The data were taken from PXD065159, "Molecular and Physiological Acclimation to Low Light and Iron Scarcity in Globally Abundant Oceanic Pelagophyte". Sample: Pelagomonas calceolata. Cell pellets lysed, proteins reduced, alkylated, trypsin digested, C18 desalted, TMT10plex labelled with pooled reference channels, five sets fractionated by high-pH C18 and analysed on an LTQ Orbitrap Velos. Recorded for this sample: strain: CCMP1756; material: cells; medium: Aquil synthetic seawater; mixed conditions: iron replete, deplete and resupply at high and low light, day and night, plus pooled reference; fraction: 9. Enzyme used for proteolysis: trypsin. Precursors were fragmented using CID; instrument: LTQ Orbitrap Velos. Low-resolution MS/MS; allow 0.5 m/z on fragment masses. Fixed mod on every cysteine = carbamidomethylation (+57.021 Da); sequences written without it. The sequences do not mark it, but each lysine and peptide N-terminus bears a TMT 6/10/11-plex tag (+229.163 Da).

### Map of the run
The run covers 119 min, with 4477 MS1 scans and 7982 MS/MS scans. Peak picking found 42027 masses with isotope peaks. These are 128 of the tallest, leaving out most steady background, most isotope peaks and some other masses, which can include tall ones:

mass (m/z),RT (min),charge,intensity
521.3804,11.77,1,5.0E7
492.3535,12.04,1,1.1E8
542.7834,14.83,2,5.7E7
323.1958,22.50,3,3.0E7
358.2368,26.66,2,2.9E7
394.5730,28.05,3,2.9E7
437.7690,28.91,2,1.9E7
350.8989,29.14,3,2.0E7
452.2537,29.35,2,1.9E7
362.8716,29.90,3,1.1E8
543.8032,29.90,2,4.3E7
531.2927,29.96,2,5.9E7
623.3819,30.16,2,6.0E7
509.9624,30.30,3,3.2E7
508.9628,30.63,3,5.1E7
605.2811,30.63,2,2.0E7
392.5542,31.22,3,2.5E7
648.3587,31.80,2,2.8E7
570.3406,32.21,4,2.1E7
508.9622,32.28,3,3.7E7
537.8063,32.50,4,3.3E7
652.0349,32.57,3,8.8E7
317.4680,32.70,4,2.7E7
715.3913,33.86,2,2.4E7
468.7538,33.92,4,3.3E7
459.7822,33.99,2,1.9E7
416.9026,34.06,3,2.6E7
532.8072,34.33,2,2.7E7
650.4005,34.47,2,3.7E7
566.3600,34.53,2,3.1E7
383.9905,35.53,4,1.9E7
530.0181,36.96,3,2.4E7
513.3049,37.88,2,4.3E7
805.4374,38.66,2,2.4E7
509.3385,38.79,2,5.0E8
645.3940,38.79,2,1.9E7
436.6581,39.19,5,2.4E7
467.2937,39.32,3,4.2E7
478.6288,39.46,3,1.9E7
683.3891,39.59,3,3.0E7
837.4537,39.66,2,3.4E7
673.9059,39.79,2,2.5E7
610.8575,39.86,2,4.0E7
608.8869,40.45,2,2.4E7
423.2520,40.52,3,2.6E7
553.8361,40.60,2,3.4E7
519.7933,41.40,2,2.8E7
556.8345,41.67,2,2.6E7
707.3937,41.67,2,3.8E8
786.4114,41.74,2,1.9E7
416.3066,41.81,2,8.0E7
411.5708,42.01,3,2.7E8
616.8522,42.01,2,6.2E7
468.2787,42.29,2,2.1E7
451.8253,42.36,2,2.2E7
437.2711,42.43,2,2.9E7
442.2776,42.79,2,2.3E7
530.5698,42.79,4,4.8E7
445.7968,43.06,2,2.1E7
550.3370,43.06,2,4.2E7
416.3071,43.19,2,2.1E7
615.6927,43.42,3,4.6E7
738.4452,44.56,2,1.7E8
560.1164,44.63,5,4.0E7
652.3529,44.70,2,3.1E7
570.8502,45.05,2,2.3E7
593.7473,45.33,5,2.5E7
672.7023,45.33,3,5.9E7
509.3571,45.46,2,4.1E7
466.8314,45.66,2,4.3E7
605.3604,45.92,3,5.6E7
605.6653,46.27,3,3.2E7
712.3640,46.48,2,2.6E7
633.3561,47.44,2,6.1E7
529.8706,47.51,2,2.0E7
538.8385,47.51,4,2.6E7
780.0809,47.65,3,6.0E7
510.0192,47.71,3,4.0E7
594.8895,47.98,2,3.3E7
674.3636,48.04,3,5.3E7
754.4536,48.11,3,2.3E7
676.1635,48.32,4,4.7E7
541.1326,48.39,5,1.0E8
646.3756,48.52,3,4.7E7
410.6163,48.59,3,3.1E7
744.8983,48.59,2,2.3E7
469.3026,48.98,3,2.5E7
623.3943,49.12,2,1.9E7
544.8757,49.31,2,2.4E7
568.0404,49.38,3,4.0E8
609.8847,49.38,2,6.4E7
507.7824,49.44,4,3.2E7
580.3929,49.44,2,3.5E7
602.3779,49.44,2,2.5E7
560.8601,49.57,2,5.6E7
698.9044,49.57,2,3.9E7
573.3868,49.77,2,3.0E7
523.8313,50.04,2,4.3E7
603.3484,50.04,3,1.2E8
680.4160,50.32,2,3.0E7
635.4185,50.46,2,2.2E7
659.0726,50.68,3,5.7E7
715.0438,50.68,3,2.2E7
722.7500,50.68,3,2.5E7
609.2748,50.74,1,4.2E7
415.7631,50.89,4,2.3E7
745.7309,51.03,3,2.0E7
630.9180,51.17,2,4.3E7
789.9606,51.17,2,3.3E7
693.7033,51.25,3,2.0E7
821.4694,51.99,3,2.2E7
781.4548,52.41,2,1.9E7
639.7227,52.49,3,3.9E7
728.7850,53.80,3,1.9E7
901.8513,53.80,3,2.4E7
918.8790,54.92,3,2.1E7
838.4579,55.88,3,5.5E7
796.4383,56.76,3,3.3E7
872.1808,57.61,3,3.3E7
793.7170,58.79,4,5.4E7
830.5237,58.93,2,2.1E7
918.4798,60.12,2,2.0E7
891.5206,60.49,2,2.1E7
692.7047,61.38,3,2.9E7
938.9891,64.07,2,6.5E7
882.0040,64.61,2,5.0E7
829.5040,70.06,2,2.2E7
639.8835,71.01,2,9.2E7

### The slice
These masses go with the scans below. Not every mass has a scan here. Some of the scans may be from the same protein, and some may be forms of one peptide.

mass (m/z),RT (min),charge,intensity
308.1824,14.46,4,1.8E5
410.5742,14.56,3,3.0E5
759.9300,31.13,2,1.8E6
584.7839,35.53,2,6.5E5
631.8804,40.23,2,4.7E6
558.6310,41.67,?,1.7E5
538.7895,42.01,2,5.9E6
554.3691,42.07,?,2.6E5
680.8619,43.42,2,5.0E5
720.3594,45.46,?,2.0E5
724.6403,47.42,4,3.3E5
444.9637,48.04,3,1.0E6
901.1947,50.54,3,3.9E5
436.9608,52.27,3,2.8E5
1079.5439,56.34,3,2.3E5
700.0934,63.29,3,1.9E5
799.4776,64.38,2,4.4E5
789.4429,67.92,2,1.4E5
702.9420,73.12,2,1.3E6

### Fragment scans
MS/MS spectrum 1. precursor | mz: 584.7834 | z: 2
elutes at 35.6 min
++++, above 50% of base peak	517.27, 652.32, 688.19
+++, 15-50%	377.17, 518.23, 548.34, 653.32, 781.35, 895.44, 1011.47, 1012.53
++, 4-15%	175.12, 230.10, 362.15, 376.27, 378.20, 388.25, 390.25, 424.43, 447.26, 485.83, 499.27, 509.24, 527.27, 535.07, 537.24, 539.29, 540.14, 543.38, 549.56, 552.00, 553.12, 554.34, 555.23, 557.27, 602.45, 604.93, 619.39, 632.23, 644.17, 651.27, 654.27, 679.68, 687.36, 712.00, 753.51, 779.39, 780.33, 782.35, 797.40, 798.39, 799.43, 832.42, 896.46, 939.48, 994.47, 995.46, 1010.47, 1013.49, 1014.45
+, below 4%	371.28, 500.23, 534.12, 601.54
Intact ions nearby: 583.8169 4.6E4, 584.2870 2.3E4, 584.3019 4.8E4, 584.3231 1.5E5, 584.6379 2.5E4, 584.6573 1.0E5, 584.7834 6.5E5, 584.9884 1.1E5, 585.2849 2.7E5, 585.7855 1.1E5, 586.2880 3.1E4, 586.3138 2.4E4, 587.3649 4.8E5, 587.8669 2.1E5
Matches:
* CFDENVR (0.99)
Source protein: Flavin-containing monooxygenase (PECAL_2P16160, A0A8J2SBC1)
Identified fragments: [(517.27, "y4"), (652.32, "b3"), (518.23, "y4 M+1"), (653.32, "b3 M+1"), (895.44, "b5"), (781.35, "b4"), (994.47, "b6"), (388.25, "y3"), (390.25, "b1"), (537.24, "b2"), (779.39, "y6"), (499.27, "y4-H2O"), (995.46, "b6 M+1"), (896.46, "b5 M+1"), (362.15, "a1"), (782.35, "b4 M+1"), (632.23, "y5"), (509.24, "a2"), (175.12, "y1"), (780.33, "y6 M+1"), (371.28, "y3-NH3")]

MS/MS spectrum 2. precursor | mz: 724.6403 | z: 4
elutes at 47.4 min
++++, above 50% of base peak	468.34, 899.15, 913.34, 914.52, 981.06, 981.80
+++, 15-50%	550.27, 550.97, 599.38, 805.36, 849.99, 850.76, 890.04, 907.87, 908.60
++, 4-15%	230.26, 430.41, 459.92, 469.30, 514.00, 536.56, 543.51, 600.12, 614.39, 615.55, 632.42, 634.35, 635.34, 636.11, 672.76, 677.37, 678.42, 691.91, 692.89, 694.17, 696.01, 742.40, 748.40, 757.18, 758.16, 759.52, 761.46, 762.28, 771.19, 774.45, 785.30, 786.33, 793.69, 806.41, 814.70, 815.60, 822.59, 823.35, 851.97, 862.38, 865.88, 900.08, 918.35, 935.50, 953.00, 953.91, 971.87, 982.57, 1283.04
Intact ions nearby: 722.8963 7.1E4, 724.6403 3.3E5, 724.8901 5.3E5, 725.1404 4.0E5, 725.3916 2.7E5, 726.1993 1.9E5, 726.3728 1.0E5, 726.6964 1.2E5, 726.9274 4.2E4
Matches:
* AELAQKPASTGGEFDIGAYRAER (0.99)
Source protein: Inorganic diphosphatase (PECAL_1P26600, A0A8J2S9I4)
Identified fragments: [(468.34, "y8++"), (914.52, "b14-H2O++"), (899.15, "y17++"), (981.06, "b15++"), (550.27, "b6++"), (907.87, "b22+++"), (849.99, "b13++"), (890.04, "y17-H2O++"), (805.36, "y7-NH3"), (634.35, "b8++"), (785.30, "y20+++ or b12++"), (822.59, "y7"), (761.46, "y19+++"), (543.51, "b3"), (677.37, "y5-NH3"), (865.88, "y22+++"), (430.41, "b2"), (614.39, "b4"), (742.40, "b5"), (935.50, "y8"), (694.17, "y5"), (757.18, "b11++")]

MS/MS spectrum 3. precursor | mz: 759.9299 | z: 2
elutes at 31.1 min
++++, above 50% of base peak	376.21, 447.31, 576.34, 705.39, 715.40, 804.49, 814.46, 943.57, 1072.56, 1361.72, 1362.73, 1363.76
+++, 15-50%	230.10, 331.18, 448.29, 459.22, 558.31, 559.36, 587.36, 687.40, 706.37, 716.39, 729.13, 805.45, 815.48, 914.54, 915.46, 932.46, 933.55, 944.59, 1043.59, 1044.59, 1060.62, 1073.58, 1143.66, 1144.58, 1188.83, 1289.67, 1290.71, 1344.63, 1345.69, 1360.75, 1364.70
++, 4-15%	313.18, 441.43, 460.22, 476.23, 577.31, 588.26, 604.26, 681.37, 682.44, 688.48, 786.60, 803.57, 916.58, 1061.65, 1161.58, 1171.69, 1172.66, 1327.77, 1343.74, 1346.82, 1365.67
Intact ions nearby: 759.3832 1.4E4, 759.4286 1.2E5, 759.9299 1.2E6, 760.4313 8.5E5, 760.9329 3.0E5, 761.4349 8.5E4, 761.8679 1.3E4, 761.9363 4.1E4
Matches:
* TQQQVEEAK (0.99)
Source protein: Band 7 domain-containing protein (PCAL00307_LOCUS4880, A0A7S3ZP35)
Identified fragments: [(447.31, "y2"), (715.40, "b4"), (705.39, "y4"), (1072.56, "b7"), (576.34, "y3"), (376.21, "y1"), (943.57, "b6"), (804.49, "y5"), (814.46, "b5"), (587.36, "b3"), (459.22, "b2"), (1143.66, "b8"), (687.40, "y4-H2O or a4"), (706.37, "y4 M+1"), (1060.62, "y7"), (944.59, "b6 M+1"), (716.39, "b4 M+1"), (915.46, "y6-NH3"), (559.36, "a3 or y3-NH3"), (932.46, "y6"), (1073.58, "b7 M+1"), (331.18, "b1"), (448.29, "y2 M+1"), (1044.59, "a7"), (805.45, "y5 M+1"), (1144.58, "b8 M+1"), (558.31, "y3-H2O"), (815.48, "b5 M+1"), (1043.59, "y7-NH3"), (914.54, "y6-H2O"), (933.55, "y6 M+1"), (588.26, "b3 M+1"), (460.22, "b2 M+1"), (577.31, "y3 M+1"), (1061.65, "y7 M+1"), (916.58, "y6-NH3 M+1")]

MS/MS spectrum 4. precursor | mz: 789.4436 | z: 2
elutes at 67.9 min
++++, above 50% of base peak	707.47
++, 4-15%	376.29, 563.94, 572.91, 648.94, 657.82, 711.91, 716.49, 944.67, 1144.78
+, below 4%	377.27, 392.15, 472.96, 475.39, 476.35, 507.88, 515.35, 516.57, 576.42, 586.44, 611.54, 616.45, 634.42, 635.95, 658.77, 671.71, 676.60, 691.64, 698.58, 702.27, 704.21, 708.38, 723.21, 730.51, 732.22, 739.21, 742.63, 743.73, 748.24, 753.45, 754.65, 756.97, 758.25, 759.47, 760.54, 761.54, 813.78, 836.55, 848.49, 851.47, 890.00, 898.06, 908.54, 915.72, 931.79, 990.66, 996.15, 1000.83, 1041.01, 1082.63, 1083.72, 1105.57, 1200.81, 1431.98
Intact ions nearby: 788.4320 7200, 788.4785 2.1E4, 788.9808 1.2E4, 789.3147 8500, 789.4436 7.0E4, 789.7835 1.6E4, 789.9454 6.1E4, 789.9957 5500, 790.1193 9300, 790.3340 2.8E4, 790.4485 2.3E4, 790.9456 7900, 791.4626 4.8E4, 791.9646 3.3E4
Matches:
* ISQIAAMSLSTVQ (0.90)
Source protein: Uncharacterized protein (PECAL_3P27740, A0A8J2X3C1)
Identified fragments: [(944.67, "b7"), (1144.78, "b9"), (813.78, "b6"), (634.42, "y6"), (616.45, "y6-H2O"), (742.63, "b5"), (836.55, "y8"), (1431.98, "b12")]

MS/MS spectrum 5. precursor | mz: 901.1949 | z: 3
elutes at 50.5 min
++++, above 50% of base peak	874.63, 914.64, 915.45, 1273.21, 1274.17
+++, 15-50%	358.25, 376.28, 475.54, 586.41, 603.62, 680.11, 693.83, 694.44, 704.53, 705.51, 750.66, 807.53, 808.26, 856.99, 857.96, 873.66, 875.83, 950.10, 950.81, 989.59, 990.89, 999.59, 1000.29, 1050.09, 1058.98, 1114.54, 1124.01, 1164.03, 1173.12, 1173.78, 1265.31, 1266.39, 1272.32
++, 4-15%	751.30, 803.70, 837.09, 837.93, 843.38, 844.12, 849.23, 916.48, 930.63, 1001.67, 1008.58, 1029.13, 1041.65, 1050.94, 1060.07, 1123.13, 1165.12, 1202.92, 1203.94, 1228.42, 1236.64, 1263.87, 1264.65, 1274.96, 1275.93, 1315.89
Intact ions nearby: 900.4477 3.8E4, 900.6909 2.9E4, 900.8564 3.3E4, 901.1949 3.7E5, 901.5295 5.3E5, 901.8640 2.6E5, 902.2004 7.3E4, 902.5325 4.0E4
Matches:
* QVETGEGVKLNVDAVTQVK (0.99)
Source protein: Band 7 domain-containing protein (PCAL00307_LOCUS4880, A0A7S3ZP35)
Identified fragments: [(914.64, "b13++"), (874.63, "y6"), (586.41, "b3"), (875.83, "y6 M+1"), (1058.98, "y16++"), (704.53, "y4"), (856.99, "b12++"), (750.66, "b10++"), (1173.12, "y18++"), (693.83, "b9++"), (999.59, "b15++"), (989.59, "y7"), (807.53, "b11++"), (376.28, "y1"), (873.66, "b6"), (358.25, "b1"), (950.10, "b14++"), (705.51, "y4 M+1"), (475.54, "y2"), (1315.89, "y10"), (1123.13, "y17++"), (837.09, "y11++"), (930.63, "b7"), (803.70, "y5")]

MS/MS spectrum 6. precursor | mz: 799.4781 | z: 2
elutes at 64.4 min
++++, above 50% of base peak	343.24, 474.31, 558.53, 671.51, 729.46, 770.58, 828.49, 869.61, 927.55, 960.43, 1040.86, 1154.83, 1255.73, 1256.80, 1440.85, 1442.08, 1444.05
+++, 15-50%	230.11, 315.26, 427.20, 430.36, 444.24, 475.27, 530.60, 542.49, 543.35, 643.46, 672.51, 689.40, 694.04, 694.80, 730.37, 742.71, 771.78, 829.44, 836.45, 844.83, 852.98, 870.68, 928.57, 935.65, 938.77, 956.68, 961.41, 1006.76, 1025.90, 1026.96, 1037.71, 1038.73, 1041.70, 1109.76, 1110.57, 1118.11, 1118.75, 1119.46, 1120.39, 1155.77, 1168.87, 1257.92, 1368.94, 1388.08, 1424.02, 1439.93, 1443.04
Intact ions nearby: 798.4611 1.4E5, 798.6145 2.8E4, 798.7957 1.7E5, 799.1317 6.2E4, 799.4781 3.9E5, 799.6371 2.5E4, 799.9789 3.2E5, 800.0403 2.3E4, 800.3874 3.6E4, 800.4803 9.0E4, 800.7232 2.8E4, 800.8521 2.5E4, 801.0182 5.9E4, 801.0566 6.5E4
Matches:
* LSQLVVSVVGPDR (0.99)
Source protein: ACT domain-containing protein (PCAL00307_LOCUS12615, A0A7S3ZXI7)
Identified fragments: [(671.51, "b4"), (770.58, "b5"), (1255.73, "y12"), (558.53, "b3"), (869.61, "b6"), (927.55, "y9"), (729.46, "y7"), (1256.80, "y12 M+1"), (828.49, "y8"), (343.24, "b1"), (1040.86, "y10"), (1154.83, "b9"), (672.51, "b4 M+1"), (928.57, "y9 M+1"), (1037.71, "b8-H2O"), (771.78, "b5 M+1"), (956.68, "b7"), (1038.73, "b8-H2O M+1"), (315.26, "a1"), (1041.70, "y10 M+1"), (1155.77, "b9 M+1"), (730.37, "y7 M+1"), (829.44, "y8 M+1"), (427.20, "y4-NH3"), (1168.87, "y11"), (870.68, "b6 M+1"), (430.36, "b2"), (1424.02, "b12"), (643.46, "a4"), (742.71, "a5"), (543.35, "y5"), (444.24, "y4")]

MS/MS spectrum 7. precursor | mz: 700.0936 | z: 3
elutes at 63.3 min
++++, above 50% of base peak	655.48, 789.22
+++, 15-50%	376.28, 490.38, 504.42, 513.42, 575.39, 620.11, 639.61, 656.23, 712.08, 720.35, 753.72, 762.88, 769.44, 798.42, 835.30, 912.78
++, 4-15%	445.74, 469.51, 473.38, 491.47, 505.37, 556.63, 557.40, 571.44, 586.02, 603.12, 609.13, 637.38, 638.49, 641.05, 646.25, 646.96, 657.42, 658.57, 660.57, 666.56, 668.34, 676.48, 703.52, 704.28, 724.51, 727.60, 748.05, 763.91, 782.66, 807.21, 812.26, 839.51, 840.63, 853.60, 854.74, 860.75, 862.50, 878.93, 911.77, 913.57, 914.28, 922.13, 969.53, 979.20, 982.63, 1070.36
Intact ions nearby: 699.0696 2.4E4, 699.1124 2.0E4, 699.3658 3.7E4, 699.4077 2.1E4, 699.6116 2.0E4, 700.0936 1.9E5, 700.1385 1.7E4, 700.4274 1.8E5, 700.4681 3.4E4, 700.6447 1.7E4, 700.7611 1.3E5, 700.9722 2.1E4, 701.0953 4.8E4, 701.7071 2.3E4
Matches:
* VLLQVAEQQALTAQK (0.99)
Source protein: Band 7 domain-containing protein (PCAL00307_LOCUS4880, A0A7S3ZP35)
Identified fragments: [(789.22, "b13-H2O++"), (655.48, "b10++"), (762.88, "b12++"), (504.42, "y2"), (376.28, "y1"), (575.39, "y3"), (712.08, "b11++"), (620.11, "b9++"), (676.48, "y4"), (782.66, "b5"), (505.37, "y2 M+1"), (853.60, "b6"), (982.63, "b7")]

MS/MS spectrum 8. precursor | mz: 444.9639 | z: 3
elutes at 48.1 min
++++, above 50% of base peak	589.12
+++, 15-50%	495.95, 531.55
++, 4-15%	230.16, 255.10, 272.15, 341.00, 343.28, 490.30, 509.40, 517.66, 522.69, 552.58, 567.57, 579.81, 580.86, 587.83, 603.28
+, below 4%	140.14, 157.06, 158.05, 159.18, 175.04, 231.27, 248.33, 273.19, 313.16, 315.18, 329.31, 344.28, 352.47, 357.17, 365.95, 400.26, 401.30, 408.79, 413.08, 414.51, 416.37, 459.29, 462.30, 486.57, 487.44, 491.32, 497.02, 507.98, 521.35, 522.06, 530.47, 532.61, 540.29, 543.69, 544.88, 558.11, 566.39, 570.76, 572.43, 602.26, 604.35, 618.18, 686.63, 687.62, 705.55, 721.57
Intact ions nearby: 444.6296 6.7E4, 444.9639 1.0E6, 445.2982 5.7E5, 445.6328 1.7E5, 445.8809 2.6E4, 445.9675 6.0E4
Matches:
* LFLTKPR (0.99)
Source protein: Flavin-containing monooxygenase (PECAL_2P16160, A0A8J2SBC1)
Identified fragments: [(531.55, "b5++"), (495.95, "y6++"), (579.81, "b6++"), (255.10, "y2-NH3"), (603.28, "b3"), (490.30, "b2"), (343.28, "b1"), (272.15, "y2"), (175.04, "y1"), (158.05, "y1-NH3"), (462.30, "a2"), (604.35, "b3 M+1"), (491.32, "b2 M+1")]

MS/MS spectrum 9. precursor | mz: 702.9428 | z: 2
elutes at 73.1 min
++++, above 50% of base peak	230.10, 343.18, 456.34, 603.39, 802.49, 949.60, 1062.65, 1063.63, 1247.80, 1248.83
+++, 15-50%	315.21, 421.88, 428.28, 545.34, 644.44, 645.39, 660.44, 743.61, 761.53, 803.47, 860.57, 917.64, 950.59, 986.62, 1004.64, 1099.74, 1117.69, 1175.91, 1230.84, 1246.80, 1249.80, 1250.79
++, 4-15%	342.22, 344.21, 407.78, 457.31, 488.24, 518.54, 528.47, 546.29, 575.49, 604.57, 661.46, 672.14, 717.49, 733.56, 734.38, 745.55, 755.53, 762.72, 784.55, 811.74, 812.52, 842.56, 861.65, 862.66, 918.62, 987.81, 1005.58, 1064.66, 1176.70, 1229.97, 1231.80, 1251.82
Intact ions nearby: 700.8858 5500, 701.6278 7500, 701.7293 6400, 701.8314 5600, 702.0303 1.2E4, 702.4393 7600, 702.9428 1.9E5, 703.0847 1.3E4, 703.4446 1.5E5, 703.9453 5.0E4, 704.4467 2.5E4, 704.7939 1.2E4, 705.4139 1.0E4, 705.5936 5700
Matches:
* LLFGTVGSLLR (0.99)
Source protein: Geranylgeranyl diphosphate reductase, chloroplastic (PECAL_3P24310, A0A8J2WL41)
Identified fragments: [(949.60, "y9"), (1062.65, "y10"), (343.18, "b1"), (802.49, "y8"), (456.34, "b2"), (603.39, "b3"), (1063.63, "y10 M+1"), (950.59, "y9 M+1"), (315.21, "a1"), (761.53, "b5"), (803.47, "y8 M+1"), (1004.64, "b8"), (1099.74, "b9-H2O"), (1230.84, "b10"), (986.62, "b8-H2O"), (917.64, "b7"), (660.44, "b4"), (545.34, "y5"), (860.57, "b6"), (428.28, "a2"), (1117.69, "b9"), (644.44, "y6"), (604.57, "b3 M+1"), (762.72, "b5 M+1"), (575.49, "a3"), (1005.58, "b8 M+1"), (457.31, "b2 M+1"), (1231.80, "b10 M+1"), (745.55, "y7"), (918.62, "b7 M+1"), (842.56, "b6-H2O"), (987.81, "b8-H2O M+1"), (661.46, "b4 M+1"), (488.24, "y4"), (784.55, "y8-H2O")]

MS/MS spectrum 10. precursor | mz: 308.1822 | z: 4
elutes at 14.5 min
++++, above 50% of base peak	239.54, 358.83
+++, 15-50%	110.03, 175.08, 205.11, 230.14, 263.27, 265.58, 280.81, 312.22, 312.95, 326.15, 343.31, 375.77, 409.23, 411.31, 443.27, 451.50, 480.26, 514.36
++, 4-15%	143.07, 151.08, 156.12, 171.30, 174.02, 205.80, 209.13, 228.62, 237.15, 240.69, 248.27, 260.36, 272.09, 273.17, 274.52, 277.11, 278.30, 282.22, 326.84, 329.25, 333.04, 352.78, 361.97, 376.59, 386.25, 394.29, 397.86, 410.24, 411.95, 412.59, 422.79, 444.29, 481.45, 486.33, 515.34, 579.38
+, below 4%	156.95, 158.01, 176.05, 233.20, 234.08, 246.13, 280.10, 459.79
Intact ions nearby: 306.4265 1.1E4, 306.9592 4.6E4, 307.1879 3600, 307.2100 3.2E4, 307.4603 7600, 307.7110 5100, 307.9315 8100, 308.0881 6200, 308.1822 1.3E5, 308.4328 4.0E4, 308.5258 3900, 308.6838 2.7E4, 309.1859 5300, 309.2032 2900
Matches:
* VGGAHVAPHR (0.99)
Source protein: Flavin-containing monooxygenase (PECAL_2P16160, A0A8J2SBC1)
Identified fragments: [(239.54, "y6+++"), (358.83, "y6++"), (411.31, "b7++"), (326.15, "b5++"), (409.23, "y3"), (205.11, "y3++"), (110.03, "H immonium"), (514.36, "b4"), (443.27, "b3"), (312.22, "y2"), (375.77, "b6++"), (175.08, "y1"), (480.26, "y4"), (515.34, "b4 M+1"), (410.24, "y3 M+1"), (329.25, "b1"), (444.29, "b3 M+1"), (386.25, "b2"), (579.38, "y5"), (422.79, "y8++"), (481.45, "y4 M+1"), (394.29, "y7++"), (459.79, "b8++")]

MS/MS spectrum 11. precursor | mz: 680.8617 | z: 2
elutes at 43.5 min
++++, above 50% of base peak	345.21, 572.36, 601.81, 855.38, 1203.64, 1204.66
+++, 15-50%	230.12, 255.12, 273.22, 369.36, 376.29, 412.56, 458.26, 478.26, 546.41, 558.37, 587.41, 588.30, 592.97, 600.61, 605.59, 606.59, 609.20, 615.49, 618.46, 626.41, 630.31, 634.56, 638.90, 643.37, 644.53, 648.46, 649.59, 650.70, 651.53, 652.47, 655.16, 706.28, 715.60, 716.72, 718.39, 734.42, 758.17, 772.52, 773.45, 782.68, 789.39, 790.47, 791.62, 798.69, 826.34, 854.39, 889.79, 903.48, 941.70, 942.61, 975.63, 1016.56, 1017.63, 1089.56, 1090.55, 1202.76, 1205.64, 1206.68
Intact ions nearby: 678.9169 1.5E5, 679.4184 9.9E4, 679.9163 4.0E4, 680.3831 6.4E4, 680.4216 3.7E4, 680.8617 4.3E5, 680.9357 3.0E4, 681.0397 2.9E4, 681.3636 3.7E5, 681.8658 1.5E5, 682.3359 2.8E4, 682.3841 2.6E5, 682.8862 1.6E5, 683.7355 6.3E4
Matches:
* DLNAFGQNPR (0.99)
Source protein: Flavin-containing monooxygenase (PECAL_2P16160, A0A8J2SBC1)
Identified fragments: [(345.21, "b1"), (572.36, "b3"), (643.37, "b4"), (790.47, "b5"), (1016.56, "y9"), (1017.63, "y9 M+1"), (903.48, "y8"), (1089.56, "b8"), (789.39, "y7"), (626.41, "b4-NH3"), (975.63, "b7"), (718.39, "y6"), (458.26, "b2"), (255.12, "y2-NH3"), (791.62, "b5 M+1"), (1090.55, "b8 M+1")]

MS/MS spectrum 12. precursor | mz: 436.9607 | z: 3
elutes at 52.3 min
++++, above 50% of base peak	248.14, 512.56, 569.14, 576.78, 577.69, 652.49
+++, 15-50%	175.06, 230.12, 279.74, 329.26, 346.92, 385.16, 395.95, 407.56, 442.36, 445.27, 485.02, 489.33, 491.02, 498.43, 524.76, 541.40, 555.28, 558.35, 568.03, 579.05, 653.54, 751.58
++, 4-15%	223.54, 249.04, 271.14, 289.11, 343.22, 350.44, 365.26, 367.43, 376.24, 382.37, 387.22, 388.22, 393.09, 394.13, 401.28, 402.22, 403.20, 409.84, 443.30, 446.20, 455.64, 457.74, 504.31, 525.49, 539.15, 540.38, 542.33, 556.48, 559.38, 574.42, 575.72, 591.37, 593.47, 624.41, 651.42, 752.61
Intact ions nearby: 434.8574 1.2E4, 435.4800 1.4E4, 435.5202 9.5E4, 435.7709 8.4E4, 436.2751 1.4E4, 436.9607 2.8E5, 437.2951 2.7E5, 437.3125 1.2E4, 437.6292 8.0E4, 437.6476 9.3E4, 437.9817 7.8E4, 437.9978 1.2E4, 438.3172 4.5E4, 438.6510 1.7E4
Matches:
* VLPLVLGGRR (0.99)
Source protein: Altered inheritance of mitochondria protein 24, mitochondrial (PECAL_5P26740, A0A8J2SVI6)
Identified fragments: [(652.49, "b4"), (175.06, "y1"), (568.03, "b9++"), (442.36, "b2"), (558.35, "y5"), (279.74, "y5++"), (329.26, "b1 or y6++"), (751.58, "b5"), (445.27, "y4"), (653.54, "b4 M+1"), (491.02, "y9++"), (376.24, "b5++"), (752.61, "b5 M+1"), (367.43, "b5-H2O++"), (443.30, "b2 M+1"), (559.38, "y5 M+1"), (388.22, "y3"), (446.20, "y4 M+1")]

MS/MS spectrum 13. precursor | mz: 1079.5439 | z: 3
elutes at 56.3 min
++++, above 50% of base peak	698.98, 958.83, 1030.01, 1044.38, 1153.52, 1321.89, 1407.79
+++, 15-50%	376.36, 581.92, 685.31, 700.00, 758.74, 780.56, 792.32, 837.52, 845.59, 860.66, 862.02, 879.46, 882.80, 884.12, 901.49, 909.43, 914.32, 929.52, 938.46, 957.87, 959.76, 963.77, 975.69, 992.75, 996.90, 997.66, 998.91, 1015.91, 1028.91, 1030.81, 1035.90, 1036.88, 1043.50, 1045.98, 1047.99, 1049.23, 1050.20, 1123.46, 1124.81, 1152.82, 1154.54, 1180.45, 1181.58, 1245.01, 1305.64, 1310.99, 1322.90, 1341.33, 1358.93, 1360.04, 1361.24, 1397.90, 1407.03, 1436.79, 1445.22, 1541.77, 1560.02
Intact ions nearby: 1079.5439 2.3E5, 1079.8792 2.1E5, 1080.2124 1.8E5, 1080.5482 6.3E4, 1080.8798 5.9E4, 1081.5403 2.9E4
Matches:
* SAKDQYMNYLQDNTNLENEMK (0.90)
Source protein: Cyclin-dependent kinases regulatory subunit (PCAL00307_LOCUS21302, A0A7S4EDJ5)
Identified fragments: [(958.83, "b12++"), (698.98, "b8++"), (1321.89, "y9"), (780.56, "b9++"), (879.46, "y5"), (1015.91, "b13++"), (1043.50, "y15++"), (860.66, "b4"), (992.75, "y6"), (1322.90, "y9 M+1"), (376.36, "y1"), (1436.79, "y10"), (1560.02, "b9"), (1541.77, "b9-H2O")]

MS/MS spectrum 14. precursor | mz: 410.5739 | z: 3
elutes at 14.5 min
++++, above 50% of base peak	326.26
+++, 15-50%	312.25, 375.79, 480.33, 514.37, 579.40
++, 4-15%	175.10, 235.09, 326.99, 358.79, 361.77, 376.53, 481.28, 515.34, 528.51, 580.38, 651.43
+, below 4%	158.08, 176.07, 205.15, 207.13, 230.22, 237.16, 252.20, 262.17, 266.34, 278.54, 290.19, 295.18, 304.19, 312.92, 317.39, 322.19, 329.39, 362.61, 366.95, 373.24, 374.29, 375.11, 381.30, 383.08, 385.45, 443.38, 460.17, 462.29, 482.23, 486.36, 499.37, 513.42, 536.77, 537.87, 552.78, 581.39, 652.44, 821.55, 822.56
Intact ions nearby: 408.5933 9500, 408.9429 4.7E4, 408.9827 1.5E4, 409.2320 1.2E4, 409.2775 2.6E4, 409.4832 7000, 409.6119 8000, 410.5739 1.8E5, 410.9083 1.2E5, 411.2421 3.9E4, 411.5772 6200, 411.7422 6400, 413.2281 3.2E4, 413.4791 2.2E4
The same neutral mass as scan 10, in a different charge state and at about the same time. The peaks in common include scan 10's b4, b5++, b6++, y1, y2, y4, y5 and y6++.
Matches:
* VGGAHVAPHR (0.99)
Source protein: Flavin-containing monooxygenase (PECAL_2P16160, A0A8J2SBC1)
Identified fragments: [(326.26, "b5++"), (480.33, "y4"), (514.37, "b4"), (375.79, "b6++"), (312.25, "y2"), (579.40, "y5"), (175.10, "y1"), (481.28, "y4 M+1"), (515.34, "b4 M+1"), (651.43, "b5"), (528.51, "b9++"), (580.38, "y5 M+1"), (358.79, "y6++"), (821.55, "b7"), (486.36, "a4"), (652.44, "b5 M+1"), (822.56, "b7 M+1")]

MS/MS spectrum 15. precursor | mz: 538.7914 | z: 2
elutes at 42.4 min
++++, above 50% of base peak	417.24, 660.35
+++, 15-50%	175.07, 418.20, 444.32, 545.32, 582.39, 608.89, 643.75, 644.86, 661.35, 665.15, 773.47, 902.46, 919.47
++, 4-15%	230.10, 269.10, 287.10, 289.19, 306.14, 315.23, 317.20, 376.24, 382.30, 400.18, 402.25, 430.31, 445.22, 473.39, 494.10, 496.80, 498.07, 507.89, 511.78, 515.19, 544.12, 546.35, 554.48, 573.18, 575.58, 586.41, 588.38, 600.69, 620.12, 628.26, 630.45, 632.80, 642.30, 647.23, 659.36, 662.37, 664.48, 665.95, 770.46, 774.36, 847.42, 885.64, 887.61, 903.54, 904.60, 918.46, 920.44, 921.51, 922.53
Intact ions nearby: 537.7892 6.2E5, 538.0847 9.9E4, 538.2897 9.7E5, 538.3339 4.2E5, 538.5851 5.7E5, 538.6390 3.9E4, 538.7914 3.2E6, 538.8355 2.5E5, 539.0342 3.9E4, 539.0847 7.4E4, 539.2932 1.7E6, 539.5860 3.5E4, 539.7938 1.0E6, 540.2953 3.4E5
Matches:
* SLDDLER (0.80)
Source protein: Inorganic diphosphatase (PECAL_1P26600, A0A8J2S9I4), if the peptide is right
Identified fragments: [(660.35, "b4"), (417.24, "y3"), (545.32, "b3"), (661.35, "b4 M+1"), (902.46, "b6"), (175.07, "y1"), (418.20, "y3 M+1"), (773.47, "b5"), (903.54, "b6 M+1"), (430.31, "b2"), (317.20, "b1"), (774.36, "b5 M+1"), (647.23, "y5"), (546.35, "b3 M+1"), (515.19, "y4-NH3"), (400.18, "y3-NH3"), (287.10, "y2-NH3"), (289.19, "a1"), (642.30, "b4-H2O"), (402.25, "a2")]

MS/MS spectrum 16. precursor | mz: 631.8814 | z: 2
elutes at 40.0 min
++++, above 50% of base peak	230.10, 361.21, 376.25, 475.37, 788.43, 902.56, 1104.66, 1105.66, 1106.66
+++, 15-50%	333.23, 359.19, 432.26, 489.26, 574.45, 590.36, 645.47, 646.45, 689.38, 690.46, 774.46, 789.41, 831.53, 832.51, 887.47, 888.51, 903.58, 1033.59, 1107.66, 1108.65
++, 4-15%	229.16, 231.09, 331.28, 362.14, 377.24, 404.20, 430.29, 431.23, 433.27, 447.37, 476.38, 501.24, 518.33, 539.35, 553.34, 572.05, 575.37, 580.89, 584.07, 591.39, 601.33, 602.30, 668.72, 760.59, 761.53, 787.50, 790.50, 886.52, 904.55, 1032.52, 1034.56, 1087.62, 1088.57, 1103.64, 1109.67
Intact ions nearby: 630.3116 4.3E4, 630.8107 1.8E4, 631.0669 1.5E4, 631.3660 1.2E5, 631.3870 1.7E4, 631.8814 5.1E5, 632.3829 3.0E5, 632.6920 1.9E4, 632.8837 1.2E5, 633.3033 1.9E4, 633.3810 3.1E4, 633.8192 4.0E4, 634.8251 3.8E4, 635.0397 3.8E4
Matches:
* MAGEAVVK (0.99)
Source protein: Geranylgeranyl diphosphate reductase, chloroplastic (PECAL_3P24310, A0A8J2WL41)
Identified fragments: [(376.25, "y1"), (475.37, "y2"), (902.56, "y7"), (788.43, "b6"), (361.21, "b1"), (689.38, "b5"), (645.47, "y4"), (831.53, "y6"), (903.58, "y7 M+1"), (574.45, "y3"), (432.26, "b2"), (887.47, "b7"), (489.26, "b3"), (832.51, "y6 M+1"), (333.23, "a1"), (789.41, "b6 M+1"), (359.19, "y1-NH3"), (888.51, "b7 M+1"), (646.45, "y4 M+1"), (690.46, "b5 M+1"), (774.46, "y5"), (476.38, "y2 M+1"), (575.37, "y3 M+1"), (377.24, "y1 M+1"), (404.20, "a2"), (433.27, "b2 M+1"), (362.14, "b1 M+1"), (601.33, "b4-NH3")]

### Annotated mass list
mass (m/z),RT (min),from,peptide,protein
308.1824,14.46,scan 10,VGGAHVAPHR,Flavin-containing monooxygenase (A0A8J2SBC1)
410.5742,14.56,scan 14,VGGAHVAPHR,Flavin-containing monooxygenase (A0A8J2SBC1)
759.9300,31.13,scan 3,TQQQVEEAK,Band 7 domain-containing protein (A0A7S3ZP35)
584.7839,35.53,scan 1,CFDENVR,Flavin-containing monooxygenase (A0A8J2SBC1)
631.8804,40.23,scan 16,MAGEAVVK,"Geranylgeranyl diphosphate reductase, chloroplastic (A0A8J2WL41)"
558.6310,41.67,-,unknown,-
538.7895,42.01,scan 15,SLDDLER (uncertain),"Inorganic diphosphatase (A0A8J2S9I4), if the peptide is right"
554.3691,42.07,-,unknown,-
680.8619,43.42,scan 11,DLNAFGQNPR,Flavin-containing monooxygenase (A0A8J2SBC1)
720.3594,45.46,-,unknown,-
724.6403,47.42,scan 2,AELAQKPASTGGEFDIGAYRAER,Inorganic diphosphatase (A0A8J2S9I4)
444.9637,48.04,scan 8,LFLTKPR,Flavin-containing monooxygenase (A0A8J2SBC1)
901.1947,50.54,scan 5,QVETGEGVKLNVDAVTQVK,Band 7 domain-containing protein (A0A7S3ZP35)
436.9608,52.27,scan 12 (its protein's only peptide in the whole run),VLPLVLGGRR,"Altered inheritance of mitochondria protein 24, mitochondrial (A0A8J2SVI6) (rests on one peptide)"
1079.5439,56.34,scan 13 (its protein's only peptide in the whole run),SAKDQYMNYLQDNTNLENEMK,Cyclin-dependent kinases regulatory subunit (A0A7S4EDJ5) (rests on one peptide)
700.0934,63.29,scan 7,VLLQVAEQQALTAQK,Band 7 domain-containing protein (A0A7S3ZP35)
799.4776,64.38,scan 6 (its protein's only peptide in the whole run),LSQLVVSVVGPDR,ACT domain-containing protein (A0A7S3ZXI7) (rests on one peptide)
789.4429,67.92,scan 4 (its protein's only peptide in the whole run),ISQIAAMSLSTVQ,Uncharacterized protein (A0A8J2X3C1) (rests on one peptide)
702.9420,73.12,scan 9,LLFGTVGSLLR,"Geranylgeranyl diphosphate reductase, chloroplastic (A0A8J2WL41)"

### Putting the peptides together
- Scans 1, 8, 10, 11 and 14: 4 peptides of Flavin-containing monooxygenase (PECAL_2P16160, A0A8J2SBC1). These scans cover residues 45-51, 134-143, 448-457 and 561-567 of its 635 residues.
- Scans 3, 5 and 7: 3 peptides of Band 7 domain-containing protein (PCAL00307_LOCUS4880, A0A7S3ZP35). These scans cover residues 54-72 and 298-321 of its 471 residues.
- Scans 9 and 16: 2 peptides of Geranylgeranyl diphosphate reductase, chloroplastic (PECAL_3P24310, A0A8J2WL41). These scans cover residues 384-391 and 474-484 of its 505 residues.